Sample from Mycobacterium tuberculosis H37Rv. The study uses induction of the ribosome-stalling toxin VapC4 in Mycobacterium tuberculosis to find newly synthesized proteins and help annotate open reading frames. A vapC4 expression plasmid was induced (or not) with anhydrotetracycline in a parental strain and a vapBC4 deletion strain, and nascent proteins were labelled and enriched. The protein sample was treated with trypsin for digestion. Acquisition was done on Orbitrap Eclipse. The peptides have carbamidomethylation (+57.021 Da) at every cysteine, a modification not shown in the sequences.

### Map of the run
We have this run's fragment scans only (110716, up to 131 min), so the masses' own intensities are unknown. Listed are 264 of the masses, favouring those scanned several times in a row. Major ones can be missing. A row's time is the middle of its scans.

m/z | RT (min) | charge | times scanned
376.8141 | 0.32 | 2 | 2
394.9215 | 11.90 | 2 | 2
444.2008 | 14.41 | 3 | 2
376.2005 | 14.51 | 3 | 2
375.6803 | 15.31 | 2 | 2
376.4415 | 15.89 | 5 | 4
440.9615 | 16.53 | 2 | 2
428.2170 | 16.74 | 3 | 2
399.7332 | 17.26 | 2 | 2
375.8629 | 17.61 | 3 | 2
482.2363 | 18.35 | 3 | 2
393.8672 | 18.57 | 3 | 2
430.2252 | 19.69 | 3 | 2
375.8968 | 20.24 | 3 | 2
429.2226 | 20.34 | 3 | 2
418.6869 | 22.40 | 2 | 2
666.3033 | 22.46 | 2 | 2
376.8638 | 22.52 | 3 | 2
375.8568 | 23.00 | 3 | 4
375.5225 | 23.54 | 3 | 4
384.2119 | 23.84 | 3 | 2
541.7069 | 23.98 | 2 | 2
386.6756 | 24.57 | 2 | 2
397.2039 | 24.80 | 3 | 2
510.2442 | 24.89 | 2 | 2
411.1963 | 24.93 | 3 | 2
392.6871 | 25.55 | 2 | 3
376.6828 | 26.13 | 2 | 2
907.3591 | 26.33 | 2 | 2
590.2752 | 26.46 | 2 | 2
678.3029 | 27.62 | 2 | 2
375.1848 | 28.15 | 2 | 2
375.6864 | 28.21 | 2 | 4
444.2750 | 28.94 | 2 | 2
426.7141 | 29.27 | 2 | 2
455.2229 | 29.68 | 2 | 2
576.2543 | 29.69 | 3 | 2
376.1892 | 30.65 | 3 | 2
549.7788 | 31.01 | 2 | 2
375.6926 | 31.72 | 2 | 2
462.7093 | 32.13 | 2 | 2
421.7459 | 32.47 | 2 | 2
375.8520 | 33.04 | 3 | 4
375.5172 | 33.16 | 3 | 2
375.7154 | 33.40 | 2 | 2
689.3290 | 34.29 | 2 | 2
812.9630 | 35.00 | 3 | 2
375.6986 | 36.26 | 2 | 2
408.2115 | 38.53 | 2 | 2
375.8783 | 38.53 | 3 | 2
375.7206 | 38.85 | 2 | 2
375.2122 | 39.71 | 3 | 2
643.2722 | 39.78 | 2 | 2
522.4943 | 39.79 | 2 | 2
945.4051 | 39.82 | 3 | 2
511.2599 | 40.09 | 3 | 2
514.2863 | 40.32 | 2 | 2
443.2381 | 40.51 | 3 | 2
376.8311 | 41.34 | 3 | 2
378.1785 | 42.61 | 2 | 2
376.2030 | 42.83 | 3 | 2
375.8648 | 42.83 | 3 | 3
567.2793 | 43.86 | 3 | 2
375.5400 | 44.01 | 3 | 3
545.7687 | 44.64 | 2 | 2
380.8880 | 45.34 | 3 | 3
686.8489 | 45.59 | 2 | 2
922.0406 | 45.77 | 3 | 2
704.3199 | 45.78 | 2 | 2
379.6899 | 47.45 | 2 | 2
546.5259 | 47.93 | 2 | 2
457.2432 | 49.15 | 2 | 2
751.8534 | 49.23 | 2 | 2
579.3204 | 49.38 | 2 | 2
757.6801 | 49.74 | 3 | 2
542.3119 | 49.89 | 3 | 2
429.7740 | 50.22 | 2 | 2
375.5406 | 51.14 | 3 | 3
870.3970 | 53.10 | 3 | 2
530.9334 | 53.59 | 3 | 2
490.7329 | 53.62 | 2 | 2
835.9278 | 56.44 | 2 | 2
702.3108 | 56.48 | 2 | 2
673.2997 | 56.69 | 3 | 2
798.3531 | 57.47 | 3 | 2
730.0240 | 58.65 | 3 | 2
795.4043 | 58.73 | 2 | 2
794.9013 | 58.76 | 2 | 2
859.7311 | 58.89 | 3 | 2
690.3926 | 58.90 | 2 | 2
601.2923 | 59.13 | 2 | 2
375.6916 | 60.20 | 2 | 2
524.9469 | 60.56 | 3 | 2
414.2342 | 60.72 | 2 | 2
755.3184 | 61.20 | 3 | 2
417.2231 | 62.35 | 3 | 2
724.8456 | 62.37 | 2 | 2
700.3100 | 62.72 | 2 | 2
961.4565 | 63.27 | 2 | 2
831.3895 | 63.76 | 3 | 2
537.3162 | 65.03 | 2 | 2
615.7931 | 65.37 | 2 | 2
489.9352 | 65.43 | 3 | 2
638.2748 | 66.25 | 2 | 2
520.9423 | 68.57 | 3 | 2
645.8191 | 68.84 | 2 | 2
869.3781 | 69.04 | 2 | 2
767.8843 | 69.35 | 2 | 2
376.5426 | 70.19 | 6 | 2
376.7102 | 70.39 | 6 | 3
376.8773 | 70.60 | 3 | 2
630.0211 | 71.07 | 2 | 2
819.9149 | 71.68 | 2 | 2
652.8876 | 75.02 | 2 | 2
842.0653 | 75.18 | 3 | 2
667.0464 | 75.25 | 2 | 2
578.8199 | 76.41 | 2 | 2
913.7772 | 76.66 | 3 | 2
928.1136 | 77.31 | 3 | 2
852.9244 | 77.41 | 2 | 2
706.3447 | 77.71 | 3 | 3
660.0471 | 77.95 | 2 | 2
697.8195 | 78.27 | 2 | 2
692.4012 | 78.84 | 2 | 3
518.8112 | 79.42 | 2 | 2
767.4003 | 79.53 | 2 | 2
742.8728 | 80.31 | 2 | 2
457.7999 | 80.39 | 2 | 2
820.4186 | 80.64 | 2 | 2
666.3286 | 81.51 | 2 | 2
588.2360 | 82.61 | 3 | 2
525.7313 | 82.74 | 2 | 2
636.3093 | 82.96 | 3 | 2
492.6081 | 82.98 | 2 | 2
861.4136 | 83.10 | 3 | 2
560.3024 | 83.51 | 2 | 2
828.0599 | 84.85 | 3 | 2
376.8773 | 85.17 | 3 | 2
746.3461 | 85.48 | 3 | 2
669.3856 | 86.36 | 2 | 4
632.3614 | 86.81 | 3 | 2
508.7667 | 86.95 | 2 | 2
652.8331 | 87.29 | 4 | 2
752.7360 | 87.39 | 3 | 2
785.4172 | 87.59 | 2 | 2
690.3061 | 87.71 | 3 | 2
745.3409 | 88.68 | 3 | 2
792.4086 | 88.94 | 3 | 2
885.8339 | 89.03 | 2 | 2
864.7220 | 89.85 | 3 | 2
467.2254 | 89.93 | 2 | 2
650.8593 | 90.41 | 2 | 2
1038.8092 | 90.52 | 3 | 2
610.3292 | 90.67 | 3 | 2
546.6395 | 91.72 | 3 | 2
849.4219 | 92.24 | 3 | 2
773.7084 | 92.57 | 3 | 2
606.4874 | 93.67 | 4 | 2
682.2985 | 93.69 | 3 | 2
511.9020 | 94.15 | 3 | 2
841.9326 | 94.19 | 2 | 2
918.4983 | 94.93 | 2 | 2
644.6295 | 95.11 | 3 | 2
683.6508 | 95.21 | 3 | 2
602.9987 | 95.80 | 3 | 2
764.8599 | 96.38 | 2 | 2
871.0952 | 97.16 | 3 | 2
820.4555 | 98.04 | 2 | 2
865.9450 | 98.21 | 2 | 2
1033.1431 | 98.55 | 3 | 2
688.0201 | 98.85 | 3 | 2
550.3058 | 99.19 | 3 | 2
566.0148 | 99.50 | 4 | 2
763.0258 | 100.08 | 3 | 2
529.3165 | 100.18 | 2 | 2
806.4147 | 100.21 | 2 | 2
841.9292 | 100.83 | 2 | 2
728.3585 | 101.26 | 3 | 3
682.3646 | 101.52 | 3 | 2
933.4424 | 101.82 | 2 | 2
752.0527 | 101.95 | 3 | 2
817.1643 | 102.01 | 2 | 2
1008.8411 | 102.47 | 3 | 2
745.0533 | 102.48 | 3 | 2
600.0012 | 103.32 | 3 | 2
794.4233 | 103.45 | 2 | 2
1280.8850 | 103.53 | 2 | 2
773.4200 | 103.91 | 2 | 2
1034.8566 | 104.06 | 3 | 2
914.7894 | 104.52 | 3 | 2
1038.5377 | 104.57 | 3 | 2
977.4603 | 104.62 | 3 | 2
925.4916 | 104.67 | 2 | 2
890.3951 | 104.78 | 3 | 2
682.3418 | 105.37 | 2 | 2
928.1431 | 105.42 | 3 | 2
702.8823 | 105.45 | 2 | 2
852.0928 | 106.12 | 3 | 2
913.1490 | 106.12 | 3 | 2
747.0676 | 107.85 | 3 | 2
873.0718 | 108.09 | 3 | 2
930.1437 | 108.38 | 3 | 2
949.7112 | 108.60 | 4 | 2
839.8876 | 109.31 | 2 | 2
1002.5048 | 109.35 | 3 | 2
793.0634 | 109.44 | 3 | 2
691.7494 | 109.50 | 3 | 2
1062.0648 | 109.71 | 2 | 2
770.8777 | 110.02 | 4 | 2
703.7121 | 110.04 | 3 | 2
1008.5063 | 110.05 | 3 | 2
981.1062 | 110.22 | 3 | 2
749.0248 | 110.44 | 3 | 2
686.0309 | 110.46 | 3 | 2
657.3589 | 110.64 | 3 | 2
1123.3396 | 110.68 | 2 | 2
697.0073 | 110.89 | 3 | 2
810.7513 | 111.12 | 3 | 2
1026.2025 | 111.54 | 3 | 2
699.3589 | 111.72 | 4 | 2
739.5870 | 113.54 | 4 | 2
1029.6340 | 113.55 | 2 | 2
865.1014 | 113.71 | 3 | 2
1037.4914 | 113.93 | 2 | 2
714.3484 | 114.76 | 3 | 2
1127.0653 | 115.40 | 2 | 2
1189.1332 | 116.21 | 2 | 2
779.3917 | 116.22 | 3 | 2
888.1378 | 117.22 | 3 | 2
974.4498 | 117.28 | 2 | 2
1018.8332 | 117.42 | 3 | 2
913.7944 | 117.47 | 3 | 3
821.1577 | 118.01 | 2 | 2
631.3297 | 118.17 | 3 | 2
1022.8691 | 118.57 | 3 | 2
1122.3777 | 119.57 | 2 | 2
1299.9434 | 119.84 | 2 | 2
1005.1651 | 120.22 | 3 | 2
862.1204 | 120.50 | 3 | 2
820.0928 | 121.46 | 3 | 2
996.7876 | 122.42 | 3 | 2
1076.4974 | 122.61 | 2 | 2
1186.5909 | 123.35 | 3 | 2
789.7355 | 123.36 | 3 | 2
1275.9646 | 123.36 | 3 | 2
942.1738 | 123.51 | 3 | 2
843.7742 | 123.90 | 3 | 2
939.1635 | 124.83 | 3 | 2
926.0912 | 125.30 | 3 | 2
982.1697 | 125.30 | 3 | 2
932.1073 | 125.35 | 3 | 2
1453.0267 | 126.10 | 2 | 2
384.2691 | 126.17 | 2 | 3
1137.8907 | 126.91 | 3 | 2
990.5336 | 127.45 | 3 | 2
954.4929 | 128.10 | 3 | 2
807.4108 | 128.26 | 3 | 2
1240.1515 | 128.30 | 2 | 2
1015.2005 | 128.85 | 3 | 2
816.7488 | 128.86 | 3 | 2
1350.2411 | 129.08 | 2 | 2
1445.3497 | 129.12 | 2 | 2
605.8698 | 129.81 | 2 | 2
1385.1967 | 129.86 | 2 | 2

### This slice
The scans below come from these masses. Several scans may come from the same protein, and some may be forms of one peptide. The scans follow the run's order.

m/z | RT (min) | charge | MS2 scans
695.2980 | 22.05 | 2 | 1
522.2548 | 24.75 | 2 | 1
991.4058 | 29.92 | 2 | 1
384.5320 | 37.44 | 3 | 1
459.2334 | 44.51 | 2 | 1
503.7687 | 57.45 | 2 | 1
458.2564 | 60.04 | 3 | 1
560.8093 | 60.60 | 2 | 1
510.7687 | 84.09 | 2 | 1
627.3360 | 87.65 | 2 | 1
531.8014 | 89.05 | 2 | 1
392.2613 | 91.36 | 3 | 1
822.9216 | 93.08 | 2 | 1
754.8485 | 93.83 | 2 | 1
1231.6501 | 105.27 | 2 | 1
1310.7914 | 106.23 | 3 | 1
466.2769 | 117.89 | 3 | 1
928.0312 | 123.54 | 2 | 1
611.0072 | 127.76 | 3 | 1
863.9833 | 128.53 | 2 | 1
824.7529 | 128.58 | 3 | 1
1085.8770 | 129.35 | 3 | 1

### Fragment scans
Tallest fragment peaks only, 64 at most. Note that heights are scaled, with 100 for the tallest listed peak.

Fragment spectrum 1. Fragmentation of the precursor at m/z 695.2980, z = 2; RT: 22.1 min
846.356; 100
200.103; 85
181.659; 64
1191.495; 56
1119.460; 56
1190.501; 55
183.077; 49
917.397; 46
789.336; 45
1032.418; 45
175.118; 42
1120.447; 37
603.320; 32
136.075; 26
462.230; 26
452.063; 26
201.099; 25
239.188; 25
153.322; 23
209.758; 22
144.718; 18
Peaks accounted for: y1 = 175.118; y4 = 462.230; y7 = 789.336; y8 = 846.356; y9 = 917.397; y10 = 1032.418; y11 = 1119.460; y12 = 1190.501; b2 = 200.103; b2-NH3 = 183.077; y12 isotope = 1191.495
Candidate peptides:
1) AQASDAGPDDDTAR (0.99)
Source protein: Uncharacterized protein Rv0441c (Rv0441c, P9WKW3)

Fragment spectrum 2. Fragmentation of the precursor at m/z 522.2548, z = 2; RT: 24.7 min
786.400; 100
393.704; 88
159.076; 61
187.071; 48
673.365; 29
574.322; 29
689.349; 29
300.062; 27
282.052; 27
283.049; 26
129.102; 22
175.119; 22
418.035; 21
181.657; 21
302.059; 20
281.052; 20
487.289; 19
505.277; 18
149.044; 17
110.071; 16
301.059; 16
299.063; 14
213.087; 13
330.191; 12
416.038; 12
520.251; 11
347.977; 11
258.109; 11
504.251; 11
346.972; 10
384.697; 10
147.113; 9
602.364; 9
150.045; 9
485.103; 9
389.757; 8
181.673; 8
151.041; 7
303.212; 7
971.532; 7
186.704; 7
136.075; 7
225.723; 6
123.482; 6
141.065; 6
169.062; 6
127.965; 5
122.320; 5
Peaks accounted for: y1 = 147.113; y5 = 487.289; y6 = 574.322; y7 = 689.349; y8 = 786.400; y8++ = 393.704; b2 = 187.071; b3 = 258.109; y1-H2O = 129.102; y8-H2O++ = 384.697; b2-H2O = 169.062; a2 = 159.076; PD internal = 213.087
Candidate peptides:
1) DAAPDSPTAAK (0.99)
Source protein: Uncharacterized protein Rv0441c (Rv0441c, P9WKW3)

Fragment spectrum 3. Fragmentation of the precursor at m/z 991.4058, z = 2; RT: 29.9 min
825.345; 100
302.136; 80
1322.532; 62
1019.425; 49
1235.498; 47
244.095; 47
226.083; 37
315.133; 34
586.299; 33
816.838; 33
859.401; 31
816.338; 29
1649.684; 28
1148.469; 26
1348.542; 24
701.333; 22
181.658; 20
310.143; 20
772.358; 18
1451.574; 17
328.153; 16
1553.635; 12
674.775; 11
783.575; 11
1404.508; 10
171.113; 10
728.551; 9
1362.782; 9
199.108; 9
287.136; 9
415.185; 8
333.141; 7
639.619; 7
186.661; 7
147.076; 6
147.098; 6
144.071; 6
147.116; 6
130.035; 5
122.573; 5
Peaks accounted for: y3 = 302.136; y5 = 586.299; y6 = 701.333; y7 = 772.358; y8 = 859.401; y9 = 1019.425; y10 = 1148.469; y11 = 1235.498; y12 = 1322.532; y13 = 1451.574; y15 = 1649.684; y15++ = 825.345; b4 = 333.141; y15-NH3++ = 816.838; b3-H2O = 244.095; b4-H2O = 315.133; b9-H2O = 816.338; a2 = 147.076; PT-CO internal = 171.113; PT internal = 199.108; PTE-H2O internal = 310.143; PTE internal = 328.153; PTES internal = 415.185
Candidate peptides:
1) SSSAPTESSECSADRQPGE (0.99)
Source protein: Conserved protein (Rv1978, O53979)

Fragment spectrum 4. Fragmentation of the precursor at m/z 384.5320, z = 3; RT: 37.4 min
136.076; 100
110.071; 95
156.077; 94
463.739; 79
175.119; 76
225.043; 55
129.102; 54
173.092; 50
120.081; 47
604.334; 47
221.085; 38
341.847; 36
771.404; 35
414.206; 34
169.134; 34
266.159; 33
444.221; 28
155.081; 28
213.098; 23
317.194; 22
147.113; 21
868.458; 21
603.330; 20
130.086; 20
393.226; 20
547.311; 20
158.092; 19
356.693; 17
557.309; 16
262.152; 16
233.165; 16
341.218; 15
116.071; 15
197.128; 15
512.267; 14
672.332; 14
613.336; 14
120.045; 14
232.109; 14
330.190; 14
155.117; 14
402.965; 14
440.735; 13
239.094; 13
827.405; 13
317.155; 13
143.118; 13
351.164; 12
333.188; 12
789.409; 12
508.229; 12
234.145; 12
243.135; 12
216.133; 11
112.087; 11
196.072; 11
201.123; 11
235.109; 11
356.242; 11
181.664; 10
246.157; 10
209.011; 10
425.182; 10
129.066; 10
Peaks accounted for: y1 = 156.077; y2 = 213.098; y6++ = 356.693; y7 = 827.405; y7++ = 414.206; y8++ = 463.739; y9++ = 512.267; y9+++ = 341.847; b2 = 129.066; y4-H2O = 425.182; imm H = 110.071; imm R-NH3 = 112.087
Candidate peptides:
1) GAPVDRLETGH (0.99)
Source protein: Possible transcriptional regulatory protein (Probably TetR-family) (Rv0238, O53661)

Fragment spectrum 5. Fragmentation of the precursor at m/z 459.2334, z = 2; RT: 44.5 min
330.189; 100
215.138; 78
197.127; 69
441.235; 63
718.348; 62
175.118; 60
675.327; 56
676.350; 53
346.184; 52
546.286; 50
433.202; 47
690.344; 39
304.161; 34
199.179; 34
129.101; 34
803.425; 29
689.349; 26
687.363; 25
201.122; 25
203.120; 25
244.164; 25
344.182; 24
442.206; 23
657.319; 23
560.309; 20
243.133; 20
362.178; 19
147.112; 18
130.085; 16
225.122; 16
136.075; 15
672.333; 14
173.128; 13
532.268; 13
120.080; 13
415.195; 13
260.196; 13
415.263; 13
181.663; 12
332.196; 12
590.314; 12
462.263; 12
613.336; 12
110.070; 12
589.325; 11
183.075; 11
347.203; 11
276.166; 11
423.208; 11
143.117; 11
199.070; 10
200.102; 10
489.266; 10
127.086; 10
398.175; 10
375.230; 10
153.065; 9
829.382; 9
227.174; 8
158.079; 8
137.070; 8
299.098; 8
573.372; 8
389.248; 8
Peaks accounted for: none
Candidate peptides: unidentified

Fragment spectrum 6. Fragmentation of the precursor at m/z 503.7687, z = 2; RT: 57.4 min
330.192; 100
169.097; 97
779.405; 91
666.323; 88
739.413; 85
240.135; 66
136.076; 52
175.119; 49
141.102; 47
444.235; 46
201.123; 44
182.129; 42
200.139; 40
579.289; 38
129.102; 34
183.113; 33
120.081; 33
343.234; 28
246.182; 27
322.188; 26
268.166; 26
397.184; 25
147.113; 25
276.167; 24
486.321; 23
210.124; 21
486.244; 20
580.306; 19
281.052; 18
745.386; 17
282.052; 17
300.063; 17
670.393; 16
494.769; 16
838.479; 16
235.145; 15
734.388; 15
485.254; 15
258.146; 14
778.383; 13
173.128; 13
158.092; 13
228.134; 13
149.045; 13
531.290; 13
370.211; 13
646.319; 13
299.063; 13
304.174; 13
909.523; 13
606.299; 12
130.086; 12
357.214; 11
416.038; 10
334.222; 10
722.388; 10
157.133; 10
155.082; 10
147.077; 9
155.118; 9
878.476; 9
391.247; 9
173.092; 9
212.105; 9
Peaks accounted for: y1 = 175.119; y2 = 322.188; y5 = 579.289; y6 = 666.323; y7 = 779.405; y8 = 878.476; b2 = 228.134; y1-NH3 = 158.092; y2-H2O = 304.174; b2-H2O = 210.124; a2 = 200.139; precursor-H2O++ = 494.769; LSG-H2O internal = 240.135; LSG internal = 258.146; VLSG internal = 357.214; imm F = 120.081
Candidate peptides:
1) QVLSGAEFR (0.99)
Source protein: PGL/p-HBAD biosynthesis glycosyltransferase Rv2958c (Rv2958c, P9WFR1)

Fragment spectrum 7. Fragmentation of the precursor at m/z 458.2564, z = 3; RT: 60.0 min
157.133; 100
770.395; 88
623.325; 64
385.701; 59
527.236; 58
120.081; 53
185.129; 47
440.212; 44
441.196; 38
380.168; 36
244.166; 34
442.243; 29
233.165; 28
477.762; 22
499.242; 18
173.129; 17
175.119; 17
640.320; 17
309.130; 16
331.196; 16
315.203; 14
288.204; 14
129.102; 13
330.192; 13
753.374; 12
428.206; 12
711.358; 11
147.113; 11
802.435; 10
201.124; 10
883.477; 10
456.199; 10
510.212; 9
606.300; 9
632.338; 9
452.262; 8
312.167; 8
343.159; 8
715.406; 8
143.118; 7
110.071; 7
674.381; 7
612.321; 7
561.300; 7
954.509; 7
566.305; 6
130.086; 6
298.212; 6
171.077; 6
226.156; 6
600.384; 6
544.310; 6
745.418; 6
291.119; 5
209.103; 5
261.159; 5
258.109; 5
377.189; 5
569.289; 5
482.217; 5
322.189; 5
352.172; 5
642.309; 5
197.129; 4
Peaks accounted for: none
Candidate peptides: unidentified

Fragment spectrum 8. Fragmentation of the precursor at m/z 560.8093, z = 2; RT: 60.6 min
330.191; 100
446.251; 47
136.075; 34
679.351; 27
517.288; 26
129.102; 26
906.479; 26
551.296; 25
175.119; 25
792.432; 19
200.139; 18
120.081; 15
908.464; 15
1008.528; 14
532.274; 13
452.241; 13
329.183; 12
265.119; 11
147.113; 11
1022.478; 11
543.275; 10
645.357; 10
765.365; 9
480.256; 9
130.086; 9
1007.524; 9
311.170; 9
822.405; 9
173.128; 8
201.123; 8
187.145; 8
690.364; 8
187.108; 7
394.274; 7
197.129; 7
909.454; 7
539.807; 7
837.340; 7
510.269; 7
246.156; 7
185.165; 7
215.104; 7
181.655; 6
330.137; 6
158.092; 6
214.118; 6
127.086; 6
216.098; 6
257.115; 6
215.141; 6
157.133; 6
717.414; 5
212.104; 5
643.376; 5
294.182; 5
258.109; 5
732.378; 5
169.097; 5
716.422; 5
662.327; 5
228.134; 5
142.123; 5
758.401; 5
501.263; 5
Peaks accounted for: y1 = 175.119; y4 = 480.256; y5 = 551.296; y6 = 679.351; y7 = 792.432; y8 = 906.479; y9 = 1007.524; b2 = 215.141; b3 = 329.183; y1-NH3 = 158.092; y6-NH3 = 662.327; b2-H2O = 197.129; b3-H2O = 311.170; a2 = 187.145; imm F = 120.081
Candidate peptides:
1) ITNLQAASFR (0.99)
Source protein: Ribonuclease VapC11 (vapC11, P9WFA5)

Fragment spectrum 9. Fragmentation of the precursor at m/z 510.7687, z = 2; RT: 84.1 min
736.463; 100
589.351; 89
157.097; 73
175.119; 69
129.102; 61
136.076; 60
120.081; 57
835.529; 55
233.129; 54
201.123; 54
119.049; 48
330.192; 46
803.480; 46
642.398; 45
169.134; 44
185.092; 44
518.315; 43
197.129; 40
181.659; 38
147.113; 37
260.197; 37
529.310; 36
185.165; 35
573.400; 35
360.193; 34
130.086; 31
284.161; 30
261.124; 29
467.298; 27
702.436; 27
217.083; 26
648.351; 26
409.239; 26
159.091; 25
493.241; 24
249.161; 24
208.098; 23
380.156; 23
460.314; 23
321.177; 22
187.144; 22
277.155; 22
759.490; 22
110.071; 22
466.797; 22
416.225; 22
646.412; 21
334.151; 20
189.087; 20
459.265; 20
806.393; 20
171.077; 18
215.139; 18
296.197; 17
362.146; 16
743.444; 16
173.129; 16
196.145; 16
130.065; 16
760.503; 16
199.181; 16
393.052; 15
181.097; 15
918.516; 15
Peaks accounted for: y1 = 175.119; y5 = 648.351; imm W = 159.091
Candidate peptides:
1) VSWCTVLR (0.90)
Source protein: Conserved protein (Rv3013, O53260)

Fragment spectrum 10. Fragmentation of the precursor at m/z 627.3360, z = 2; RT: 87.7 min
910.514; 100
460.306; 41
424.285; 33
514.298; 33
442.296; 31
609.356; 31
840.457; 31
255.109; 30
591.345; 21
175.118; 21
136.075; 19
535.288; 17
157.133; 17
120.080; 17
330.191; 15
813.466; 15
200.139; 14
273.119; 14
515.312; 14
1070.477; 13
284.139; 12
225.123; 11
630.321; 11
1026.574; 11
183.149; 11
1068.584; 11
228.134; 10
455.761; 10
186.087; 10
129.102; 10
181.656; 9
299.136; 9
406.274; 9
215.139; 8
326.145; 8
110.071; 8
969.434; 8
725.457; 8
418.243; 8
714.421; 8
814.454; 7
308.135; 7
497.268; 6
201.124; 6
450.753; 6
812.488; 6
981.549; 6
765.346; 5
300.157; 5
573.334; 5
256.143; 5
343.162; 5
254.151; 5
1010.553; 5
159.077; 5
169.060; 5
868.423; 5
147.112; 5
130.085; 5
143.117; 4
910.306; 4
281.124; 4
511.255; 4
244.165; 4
Peaks accounted for: y1 = 175.118; y4 = 514.298; y6 = 813.466; y7 = 910.514; y7++ = 455.761; y8 = 981.549; y9 = 1068.584; b2 = 186.087; b3 = 273.119; y4-NH3 = 497.268; b2-NH3 = 169.060; b3-H2O = 255.109; b4-H2O = 326.145
Candidate peptides:
1) ANSAPWLPIER (0.99)
Source protein: Conserved protein (Rv3013, O53260)
Probably co-isolated: ELGLPLPDAATR (2+), giving b3 = 300.157; y4 = 418.243; y6 = 630.321; y8 = 840.457

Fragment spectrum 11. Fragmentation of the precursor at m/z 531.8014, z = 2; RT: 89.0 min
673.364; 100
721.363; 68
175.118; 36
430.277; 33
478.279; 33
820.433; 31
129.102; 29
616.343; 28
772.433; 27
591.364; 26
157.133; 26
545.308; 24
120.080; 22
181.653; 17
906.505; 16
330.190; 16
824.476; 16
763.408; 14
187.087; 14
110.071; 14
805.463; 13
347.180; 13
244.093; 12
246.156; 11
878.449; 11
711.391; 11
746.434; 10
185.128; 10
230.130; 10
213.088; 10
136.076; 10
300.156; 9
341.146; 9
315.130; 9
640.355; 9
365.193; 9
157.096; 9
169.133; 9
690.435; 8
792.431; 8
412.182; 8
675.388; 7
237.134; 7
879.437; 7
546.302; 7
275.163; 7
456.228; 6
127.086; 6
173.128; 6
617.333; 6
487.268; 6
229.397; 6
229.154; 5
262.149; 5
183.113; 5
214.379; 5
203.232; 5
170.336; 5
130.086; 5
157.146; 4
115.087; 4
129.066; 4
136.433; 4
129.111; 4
Peaks accounted for: y1 = 175.118; y4 = 478.279; y5 = 591.364; y6 = 690.435; y7 = 805.463; y8 = 906.505; b2 = 157.096; a2 = 129.102; imm F = 120.080
Candidate peptides:
1) GVTDVIVGFR (0.99)
Source protein: Uncharacterized protein Rv0940c (Rv0940c, P9WKP1)
Probably co-isolated: ALDFGLDVGR (2+), giving b2 = 185.128; b3 = 300.156; y6 = 616.343; b6 = 617.333; y7 = 763.408

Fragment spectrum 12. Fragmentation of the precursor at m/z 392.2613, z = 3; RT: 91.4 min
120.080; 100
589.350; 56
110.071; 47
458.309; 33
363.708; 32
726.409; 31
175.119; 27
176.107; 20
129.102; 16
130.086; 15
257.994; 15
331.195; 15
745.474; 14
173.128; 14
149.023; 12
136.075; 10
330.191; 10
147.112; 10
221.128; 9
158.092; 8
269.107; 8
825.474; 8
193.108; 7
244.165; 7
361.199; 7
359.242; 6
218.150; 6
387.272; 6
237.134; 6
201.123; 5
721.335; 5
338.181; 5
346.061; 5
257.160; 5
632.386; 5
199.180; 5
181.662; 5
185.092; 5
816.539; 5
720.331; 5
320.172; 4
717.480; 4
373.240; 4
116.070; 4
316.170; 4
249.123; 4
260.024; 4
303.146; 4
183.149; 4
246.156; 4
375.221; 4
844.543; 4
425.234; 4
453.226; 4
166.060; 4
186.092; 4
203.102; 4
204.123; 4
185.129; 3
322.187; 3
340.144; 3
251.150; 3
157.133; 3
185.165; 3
Peaks accounted for: y1 = 147.112; y2 = 218.150; b7 = 745.474; b7++ = 373.240; y1-H2O = 129.102; y1-NH3 = 130.086; y2-NH3 = 201.123; a2 = 183.149; a7 = 717.480
Candidate peptides:
1) LPIRPPALVAK (0.90)
Source protein: Uncharacterized protein Rv0940c (Rv0940c, P9WKP1)
Probably co-isolated: FTTVHMALVR (3+), giving y1 = 175.119; b2 = 249.123; y3 = 387.272; y4 = 458.309; y5 = 589.350; y6 = 726.409; y7 = 825.474

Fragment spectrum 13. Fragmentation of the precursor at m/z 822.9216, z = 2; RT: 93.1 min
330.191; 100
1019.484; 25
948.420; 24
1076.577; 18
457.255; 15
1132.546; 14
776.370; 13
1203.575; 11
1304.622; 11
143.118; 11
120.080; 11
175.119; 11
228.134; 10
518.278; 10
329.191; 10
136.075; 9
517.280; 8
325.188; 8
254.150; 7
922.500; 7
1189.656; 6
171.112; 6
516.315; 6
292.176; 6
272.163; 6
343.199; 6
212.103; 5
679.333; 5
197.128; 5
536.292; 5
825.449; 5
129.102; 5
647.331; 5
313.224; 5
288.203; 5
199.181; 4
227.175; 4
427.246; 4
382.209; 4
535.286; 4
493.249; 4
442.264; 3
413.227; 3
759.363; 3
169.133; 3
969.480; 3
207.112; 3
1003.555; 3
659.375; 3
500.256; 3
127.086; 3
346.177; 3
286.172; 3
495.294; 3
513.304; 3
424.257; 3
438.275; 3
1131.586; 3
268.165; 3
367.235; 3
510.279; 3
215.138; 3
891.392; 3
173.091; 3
Peaks accounted for: y1 = 175.119; y3 = 329.191; y5 = 500.256; y6 = 647.331; y7 = 776.370; y8 = 891.392; y9 = 948.420; y11 = 1132.546; y12 = 1203.575; y13 = 1304.622; b2 = 171.112; b3 = 228.134; b5 = 442.264; b6 = 513.304; b5-H2O = 424.257; b6-H2O = 495.294; a2 = 143.118; GLTA internal = 343.199; imm F = 120.080
Candidate peptides:
1) AVGLTALAGDEFGNGPR (0.99)
Source protein: PPE family protein PPE4 (PPE4, P9WI43)

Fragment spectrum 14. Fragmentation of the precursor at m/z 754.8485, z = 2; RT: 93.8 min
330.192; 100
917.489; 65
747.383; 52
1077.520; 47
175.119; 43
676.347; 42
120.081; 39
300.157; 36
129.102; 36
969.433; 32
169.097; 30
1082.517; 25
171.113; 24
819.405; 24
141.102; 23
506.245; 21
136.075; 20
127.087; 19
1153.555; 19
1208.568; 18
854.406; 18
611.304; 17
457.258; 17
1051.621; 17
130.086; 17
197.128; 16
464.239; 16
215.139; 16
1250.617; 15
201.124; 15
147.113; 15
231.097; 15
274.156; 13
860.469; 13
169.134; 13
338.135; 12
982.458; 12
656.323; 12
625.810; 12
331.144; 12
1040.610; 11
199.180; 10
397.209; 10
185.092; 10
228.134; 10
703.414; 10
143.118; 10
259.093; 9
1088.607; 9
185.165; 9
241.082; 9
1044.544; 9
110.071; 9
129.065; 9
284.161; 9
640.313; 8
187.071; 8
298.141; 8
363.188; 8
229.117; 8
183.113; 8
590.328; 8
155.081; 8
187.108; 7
Peaks accounted for: y1 = 147.113; y3 = 363.188; y4 = 464.239; y5 = 611.304; y7 = 854.406; y8 = 969.433; y9 = 1082.517; y10 = 1153.555; y11 = 1250.617; y11++ = 625.810; b2 = 259.093; y1-H2O = 129.102; y1-NH3 = 130.086; b2-H2O = 241.082; b3-H2O = 338.135; a2 = 231.097; EPA internal = 298.141; AID internal = 300.157; PAID internal = 397.209; PAIDGW internal = 640.313; imm F = 120.081
Candidate peptides:
1) EEPAIDGWFTTDK (0.99)
Source protein: Conserved protein (Rv1628c, O06145)

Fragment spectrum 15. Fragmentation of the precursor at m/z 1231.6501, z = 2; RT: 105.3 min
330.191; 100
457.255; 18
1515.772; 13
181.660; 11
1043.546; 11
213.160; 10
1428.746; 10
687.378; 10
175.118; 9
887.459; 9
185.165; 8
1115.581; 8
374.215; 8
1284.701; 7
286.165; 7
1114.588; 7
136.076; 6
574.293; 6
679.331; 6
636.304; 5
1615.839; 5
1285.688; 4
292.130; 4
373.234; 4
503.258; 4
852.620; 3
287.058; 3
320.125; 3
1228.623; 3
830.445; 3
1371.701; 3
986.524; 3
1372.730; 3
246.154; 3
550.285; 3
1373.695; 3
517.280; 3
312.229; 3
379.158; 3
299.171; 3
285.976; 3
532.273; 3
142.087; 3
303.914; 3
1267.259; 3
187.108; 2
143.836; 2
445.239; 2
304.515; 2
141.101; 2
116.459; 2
Peaks accounted for: y1 = 175.118; y2 = 246.154; y3 = 374.215; y4 = 503.258; y5 = 574.293; y6 = 687.378; y8 = 887.459; y9 = 986.524; y10 = 1043.546; y11 = 1114.588; y13 = 1284.701; y15 = 1428.746; y16 = 1515.772; b2 = 213.160; b3 = 312.229; b8-H2O = 830.445; a2 = 185.165; QAV internal = 299.171; SYQ internal = 379.158; imm Y = 136.076
Candidate peptides:
1) LVVSSYQAVSGSGLAGVAELAEQAR (0.99)
Source protein: Aspartate-semialdehyde dehydrogenase (asd, P9WNX5)

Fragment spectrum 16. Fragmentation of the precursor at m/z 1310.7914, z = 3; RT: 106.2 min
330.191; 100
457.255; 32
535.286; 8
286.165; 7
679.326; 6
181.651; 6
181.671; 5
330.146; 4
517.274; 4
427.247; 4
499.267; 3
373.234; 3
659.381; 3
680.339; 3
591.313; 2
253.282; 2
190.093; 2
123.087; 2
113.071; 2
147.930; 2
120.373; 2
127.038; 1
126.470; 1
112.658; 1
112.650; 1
Peaks accounted for: none
Candidate peptides: unknown

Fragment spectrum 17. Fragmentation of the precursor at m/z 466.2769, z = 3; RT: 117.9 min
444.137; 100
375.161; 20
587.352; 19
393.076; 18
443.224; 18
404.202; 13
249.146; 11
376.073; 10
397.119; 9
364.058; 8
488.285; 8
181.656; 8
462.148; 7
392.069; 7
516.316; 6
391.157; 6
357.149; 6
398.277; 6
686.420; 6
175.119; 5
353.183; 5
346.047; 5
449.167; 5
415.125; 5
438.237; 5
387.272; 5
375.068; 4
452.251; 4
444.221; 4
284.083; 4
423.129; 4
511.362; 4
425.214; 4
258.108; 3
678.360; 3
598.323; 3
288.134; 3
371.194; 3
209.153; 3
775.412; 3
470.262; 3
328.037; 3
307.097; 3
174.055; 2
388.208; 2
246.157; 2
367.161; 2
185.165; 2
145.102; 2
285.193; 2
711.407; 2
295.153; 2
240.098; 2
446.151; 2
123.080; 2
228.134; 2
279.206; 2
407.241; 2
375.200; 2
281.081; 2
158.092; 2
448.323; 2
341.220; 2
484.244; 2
Peaks accounted for: y1 = 175.119; y3 = 387.272; y4 = 516.316; y5 = 587.352; y6 = 686.420; b2 = 258.108; b3 = 371.194; b4 = 470.262; b5 = 598.323; b6 = 711.407; y1-NH3 = 158.092; b2-H2O = 240.098; b3-H2O = 353.183; b4-H2O = 452.251
Candidate peptides:
1) EQIVQLVAELVR (0.99)
Source protein: Possible transcriptional regulatory protein (Probably TetR-family) (Rv0238, O53661)

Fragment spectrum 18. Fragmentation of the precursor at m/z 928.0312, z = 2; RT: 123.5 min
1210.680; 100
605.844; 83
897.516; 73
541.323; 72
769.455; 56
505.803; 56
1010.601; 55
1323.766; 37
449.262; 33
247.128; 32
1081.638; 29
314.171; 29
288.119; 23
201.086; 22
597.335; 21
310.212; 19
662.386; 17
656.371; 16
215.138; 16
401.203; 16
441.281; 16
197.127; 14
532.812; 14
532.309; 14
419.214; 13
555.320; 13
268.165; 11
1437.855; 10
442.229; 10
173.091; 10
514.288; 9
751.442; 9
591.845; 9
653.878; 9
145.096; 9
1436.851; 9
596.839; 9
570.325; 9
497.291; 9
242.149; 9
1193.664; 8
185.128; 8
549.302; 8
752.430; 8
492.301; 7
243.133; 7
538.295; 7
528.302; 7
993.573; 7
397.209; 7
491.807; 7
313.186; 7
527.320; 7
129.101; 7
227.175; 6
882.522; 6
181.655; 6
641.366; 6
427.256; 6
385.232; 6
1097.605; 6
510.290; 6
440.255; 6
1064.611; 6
Peaks accounted for: y2 = 247.128; y4 = 419.214; b5 = 441.281; b6 = 555.320; b7 = 656.371; b8 = 769.455; b9 = 897.516; b9++ = 449.262; b10 = 1010.601; b10++ = 505.803; b11 = 1081.638; b11++ = 541.323; b12 = 1210.680; b12++ = 605.844; b13 = 1323.766; b13++ = 662.386; b14 = 1436.851; y4-H2O = 401.203; y5-H2O = 514.288; b6-NH3 = 538.295; b8-H2O = 751.442; b8-NH3 = 752.430; b9-H2O++ = 440.255; b10-NH3 = 993.573; b10-NH3++ = 497.291; b11-NH3 = 1064.611; b11-NH3++ = 532.812; b12-NH3 = 1193.664; b12-H2O++ = 596.839; b12-NH3++ = 597.335; b13-NH3++ = 653.878; TA-CO internal = 145.096; TA internal = 173.091; AL internal = 185.128; TI-H2O internal = 197.127; AE internal = 201.086; TI internal = 215.138; LL internal = 227.175; IQ internal = 242.149; EL internal = 243.133; TAD internal = 288.119; QIA internal = 313.186; IAE internal = 314.171; IAEL internal = 427.256; QIAE internal = 442.229; b14 isotope = 1437.855
Candidate peptides:
1) KGAALNTIQIAELLTADL (0.99)
Source protein: Aspartate-semialdehyde dehydrogenase (asd, P9WNX5)

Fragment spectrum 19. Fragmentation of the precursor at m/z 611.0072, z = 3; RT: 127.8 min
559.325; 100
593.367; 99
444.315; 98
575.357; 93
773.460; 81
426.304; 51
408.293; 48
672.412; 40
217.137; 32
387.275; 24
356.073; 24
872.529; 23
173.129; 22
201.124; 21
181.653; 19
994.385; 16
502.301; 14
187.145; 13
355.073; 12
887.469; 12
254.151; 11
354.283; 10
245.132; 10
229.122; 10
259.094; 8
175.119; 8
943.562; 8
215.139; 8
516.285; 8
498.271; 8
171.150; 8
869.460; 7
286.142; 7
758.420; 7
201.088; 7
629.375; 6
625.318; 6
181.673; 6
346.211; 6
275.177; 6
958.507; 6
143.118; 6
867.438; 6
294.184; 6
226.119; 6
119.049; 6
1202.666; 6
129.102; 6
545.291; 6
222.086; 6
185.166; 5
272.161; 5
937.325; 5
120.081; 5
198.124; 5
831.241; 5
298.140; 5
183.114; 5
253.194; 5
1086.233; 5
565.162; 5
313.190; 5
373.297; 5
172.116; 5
Peaks accounted for: y1 = 175.119; y3 = 387.275; y4 = 502.301; y5 = 559.325; y6 = 672.412; y7 = 773.460; y8 = 872.529; y9 = 943.562; b2 = 245.132; b5 = 516.285; b6 = 629.375; b7 = 758.420; b8 = 887.469; b9 = 958.507; b5-H2O = 498.271; b8-H2O = 869.460; a2 = 217.137; LAS-H2O internal = 254.151; LAS internal = 272.161; IGD internal = 286.142
Candidate peptides:
1) MLASLIEEAVTIGDLVR selected as M+1 (0.99)
Source protein: Trk system potassium uptake protein TrkA (trkA, P9WFZ3)

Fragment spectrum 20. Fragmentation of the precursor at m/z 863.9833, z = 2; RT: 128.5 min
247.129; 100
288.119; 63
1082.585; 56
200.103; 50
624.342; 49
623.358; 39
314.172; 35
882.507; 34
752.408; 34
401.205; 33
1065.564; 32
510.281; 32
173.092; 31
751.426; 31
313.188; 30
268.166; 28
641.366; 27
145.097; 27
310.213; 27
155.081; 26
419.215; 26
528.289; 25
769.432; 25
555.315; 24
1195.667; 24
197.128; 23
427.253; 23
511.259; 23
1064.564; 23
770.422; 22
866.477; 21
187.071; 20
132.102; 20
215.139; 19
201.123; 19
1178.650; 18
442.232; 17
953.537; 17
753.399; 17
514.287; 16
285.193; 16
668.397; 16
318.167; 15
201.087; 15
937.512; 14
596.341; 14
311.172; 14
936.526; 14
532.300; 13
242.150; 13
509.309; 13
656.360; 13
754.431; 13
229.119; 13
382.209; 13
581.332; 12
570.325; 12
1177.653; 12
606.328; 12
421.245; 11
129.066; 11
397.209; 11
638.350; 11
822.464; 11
Relative to scan 18, this peptide measures about 128.10 Da lighter. The peaks in common include scan 18's y2 and y4. Shifted by that mass: scan 18's b5 to 313.188 (b4 here), b8 to 641.366 (b7 here), b10 to 882.507 (b9 here), b11 to 953.537 (b10 here), b12 to 1082.585 (b11 here).
Peaks accounted for: y1 = 132.102; y2 = 247.129; y3 = 318.167; y4 = 419.215; y5 = 532.300; b2 = 129.066; b3 = 200.103; b4 = 313.188; b7 = 641.366; b9 = 882.507; b10 = 953.537; b11 = 1082.585; b12 = 1195.667; y2-H2O = 229.119; y4-H2O = 401.205; y5-H2O = 514.287; b7-H2O = 623.358; b7-NH3 = 624.342; b10-NH3 = 936.526; b11-H2O = 1064.564; b11-NH3 = 1065.564; b12-H2O = 1177.653; b12-NH3 = 1178.650; a4 = 285.193; TA-CO internal = 145.097; TA-H2O internal = 155.081; TA internal = 173.092; AD internal = 187.071; TI-H2O internal = 197.128; AE internal = 201.087; TI internal = 215.139; IQ internal = 242.150; TAD internal = 288.119; IAE internal = 314.172; IAEL internal = 427.253; QIAE internal = 442.232
Candidate peptides:
1) GAALNTIQIAELLTADL (0.99)
Source protein: Aspartate-semialdehyde dehydrogenase (asd, P9WNX5)

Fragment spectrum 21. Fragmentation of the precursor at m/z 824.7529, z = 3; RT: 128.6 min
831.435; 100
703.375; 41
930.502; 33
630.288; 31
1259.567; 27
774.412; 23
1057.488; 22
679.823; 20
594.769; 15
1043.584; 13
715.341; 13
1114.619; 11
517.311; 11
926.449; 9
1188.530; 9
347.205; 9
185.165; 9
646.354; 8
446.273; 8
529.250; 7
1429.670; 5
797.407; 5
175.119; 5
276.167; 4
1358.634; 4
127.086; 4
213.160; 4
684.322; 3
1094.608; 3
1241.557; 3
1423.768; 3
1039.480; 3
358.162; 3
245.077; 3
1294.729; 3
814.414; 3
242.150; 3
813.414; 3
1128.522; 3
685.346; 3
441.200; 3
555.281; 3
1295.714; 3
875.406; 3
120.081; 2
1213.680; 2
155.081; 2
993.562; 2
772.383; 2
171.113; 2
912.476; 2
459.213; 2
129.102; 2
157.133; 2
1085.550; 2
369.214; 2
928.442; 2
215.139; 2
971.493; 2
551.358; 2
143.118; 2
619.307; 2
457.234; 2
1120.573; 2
Peaks accounted for: y1 = 175.119; y2 = 276.167; y3 = 347.205; y4 = 446.273; y5 = 517.311; y6 = 646.354; y7 = 703.375; y8 = 774.412; y9 = 831.435; y10 = 930.502; y11 = 1043.584; y12 = 1114.619; b2 = 155.081; b4 = 369.214; b6 = 555.281; b7 = 684.322; b8 = 797.407; b9 = 926.449; b10 = 1057.488; b11 = 1188.530; b12 = 1259.567; b13 = 1358.634; b14 = 1429.670; y9-NH3 = 814.414; b10-H2O = 1039.480; b12-H2O = 1241.557; a2 = 127.086; AV-CO internal = 143.118; AV internal = 171.113; LV-CO internal = 185.165; LV internal = 213.160; LT internal = 215.139; AVA internal = 242.150
Candidate peptides:
1) GPLTDAEIEMMAVALVGAGEAVATR (0.98)
Source protein: Possible transcriptional regulatory protein (Probably TetR-family) (Rv0238, O53661)

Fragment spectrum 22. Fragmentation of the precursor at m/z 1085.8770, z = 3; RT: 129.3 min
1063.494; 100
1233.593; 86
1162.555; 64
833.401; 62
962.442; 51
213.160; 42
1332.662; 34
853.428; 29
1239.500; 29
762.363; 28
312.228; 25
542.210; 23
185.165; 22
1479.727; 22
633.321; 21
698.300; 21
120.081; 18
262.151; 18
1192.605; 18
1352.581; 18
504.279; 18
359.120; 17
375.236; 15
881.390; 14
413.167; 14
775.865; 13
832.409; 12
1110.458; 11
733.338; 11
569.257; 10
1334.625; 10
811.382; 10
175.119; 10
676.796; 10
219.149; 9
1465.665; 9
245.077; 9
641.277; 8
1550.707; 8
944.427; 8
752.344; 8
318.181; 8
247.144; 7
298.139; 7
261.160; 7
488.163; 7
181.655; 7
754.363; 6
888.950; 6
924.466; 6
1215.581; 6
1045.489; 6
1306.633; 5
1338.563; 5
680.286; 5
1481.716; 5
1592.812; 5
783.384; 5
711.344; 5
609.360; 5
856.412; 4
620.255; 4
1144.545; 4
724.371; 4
Peaks accounted for: y1 = 175.119; y2 = 262.151; y3 = 375.236; y4 = 504.279; y5 = 633.321; y6 = 762.363; y7 = 833.401; y8 = 962.442; y9 = 1063.494; y10 = 1162.555; y11 = 1233.593; y12 = 1332.662; y13 = 1479.727; y14 = 1592.812; b2 = 213.160; b3 = 312.228; b6 = 609.360; b8 = 853.428; b11 = 1192.605; b15 = 1550.707; y8-H2O = 944.427; y9-H2O = 1045.489; y10-H2O = 1144.545; y11-H2O = 1215.581; a2 = 185.165; FV-CO internal = 219.149; DE internal = 245.077; FV internal = 247.144; LF internal = 261.160; PEA internal = 298.139; FVA internal = 318.181; EGGD internal = 359.120; PEAD internal = 413.167; PEADE internal = 542.210; PLEGGD internal = 569.257; imm F = 120.081
Candidate peptides:
1) VIVPEADEPLEGGDELLFVAVTEAEEELSR (0.99)
Source protein: Trk system potassium uptake protein TrkA (trkA, P9WFZ3)

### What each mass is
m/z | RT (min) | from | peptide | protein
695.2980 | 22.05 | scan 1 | AQASDAGPDDDTAR | Rv0441c
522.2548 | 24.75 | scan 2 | DAAPDSPTAAK | Rv0441c
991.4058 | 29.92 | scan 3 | SSSAPTESSECSADRQPGE | Conserved protein (O53979)
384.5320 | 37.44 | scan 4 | GAPVDRLETGH | Possible transcriptional regulatory protein (Probably TetR-family) (O53661)
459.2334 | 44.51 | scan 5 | unknown | -
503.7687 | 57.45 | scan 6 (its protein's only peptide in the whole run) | QVLSGAEFR | Rv2958c (rests on one peptide)
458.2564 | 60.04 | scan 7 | unknown | -
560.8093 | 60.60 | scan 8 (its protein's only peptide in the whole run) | ITNLQAASFR | vapC11 (rests on one peptide)
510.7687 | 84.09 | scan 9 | VSWCTVLR | Conserved protein (O53260)
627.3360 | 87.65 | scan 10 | ANSAPWLPIER | Conserved protein (O53260)
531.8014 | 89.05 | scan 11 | GVTDVIVGFR | Rv0940c
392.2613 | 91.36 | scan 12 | LPIRPPALVAK | Rv0940c
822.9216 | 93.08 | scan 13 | AVGLTALAGDEFGNGPR | PPE4
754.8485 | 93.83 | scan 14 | EEPAIDGWFTTDK | Conserved protein (O06145)
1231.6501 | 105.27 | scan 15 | LVVSSYQAVSGSGLAGVAELAEQAR | asd
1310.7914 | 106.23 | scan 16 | unknown | -
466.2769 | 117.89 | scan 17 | EQIVQLVAELVR | Possible transcriptional regulatory protein (Probably TetR-family) (O53661)
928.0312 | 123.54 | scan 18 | KGAALNTIQIAELLTADL | asd
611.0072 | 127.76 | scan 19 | MLASLIEEAVTIGDLVR selected as M+1 | trkA
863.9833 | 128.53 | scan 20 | GAALNTIQIAELLTADL | asd
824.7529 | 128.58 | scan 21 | GPLTDAEIEMMAVALVGAGEAVATR | Possible transcriptional regulatory protein (Probably TetR-family) (O53661)
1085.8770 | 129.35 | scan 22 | VIVPEADEPLEGGDELLFVAVTEAEEELSR | trkA

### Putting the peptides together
- Scans 1 and 2: 2 peptides of Uncharacterized protein Rv0441c (Rv0441c, P9WKW3). These scans cover residues 94-107 and 120-130 of its 142 residues.
- Scans 4, 17 and 21: 3 peptides of Possible transcriptional regulatory protein (Probably TetR-family) (Rv0238, O53661). These scans cover residues 129-140, 145-169 and 194-204 of its 204 residues.
- Scans 9 and 10: 2 peptides of Conserved protein (Rv3013, O53260). These scans cover residues 118-125 and 145-155 of its 218 residues.
- Scans 11 and 12: 2 peptides of Uncharacterized protein Rv0940c (Rv0940c, P9WKP1). These scans cover residues 88-98 and 249-258 of its 288 residues.
- Scans 15, 18 and 20: 3 peptides of Aspartate-semialdehyde dehydrogenase (asd, P9WNX5). These scans cover residues 151-175 and 328-345 of its 345 residues.
- Scans 19 and 22: 2 peptides of Trk system potassium uptake protein TrkA (trkA, P9WFZ3). These scans cover residues 122-138 and 185-214 of its 220 residues.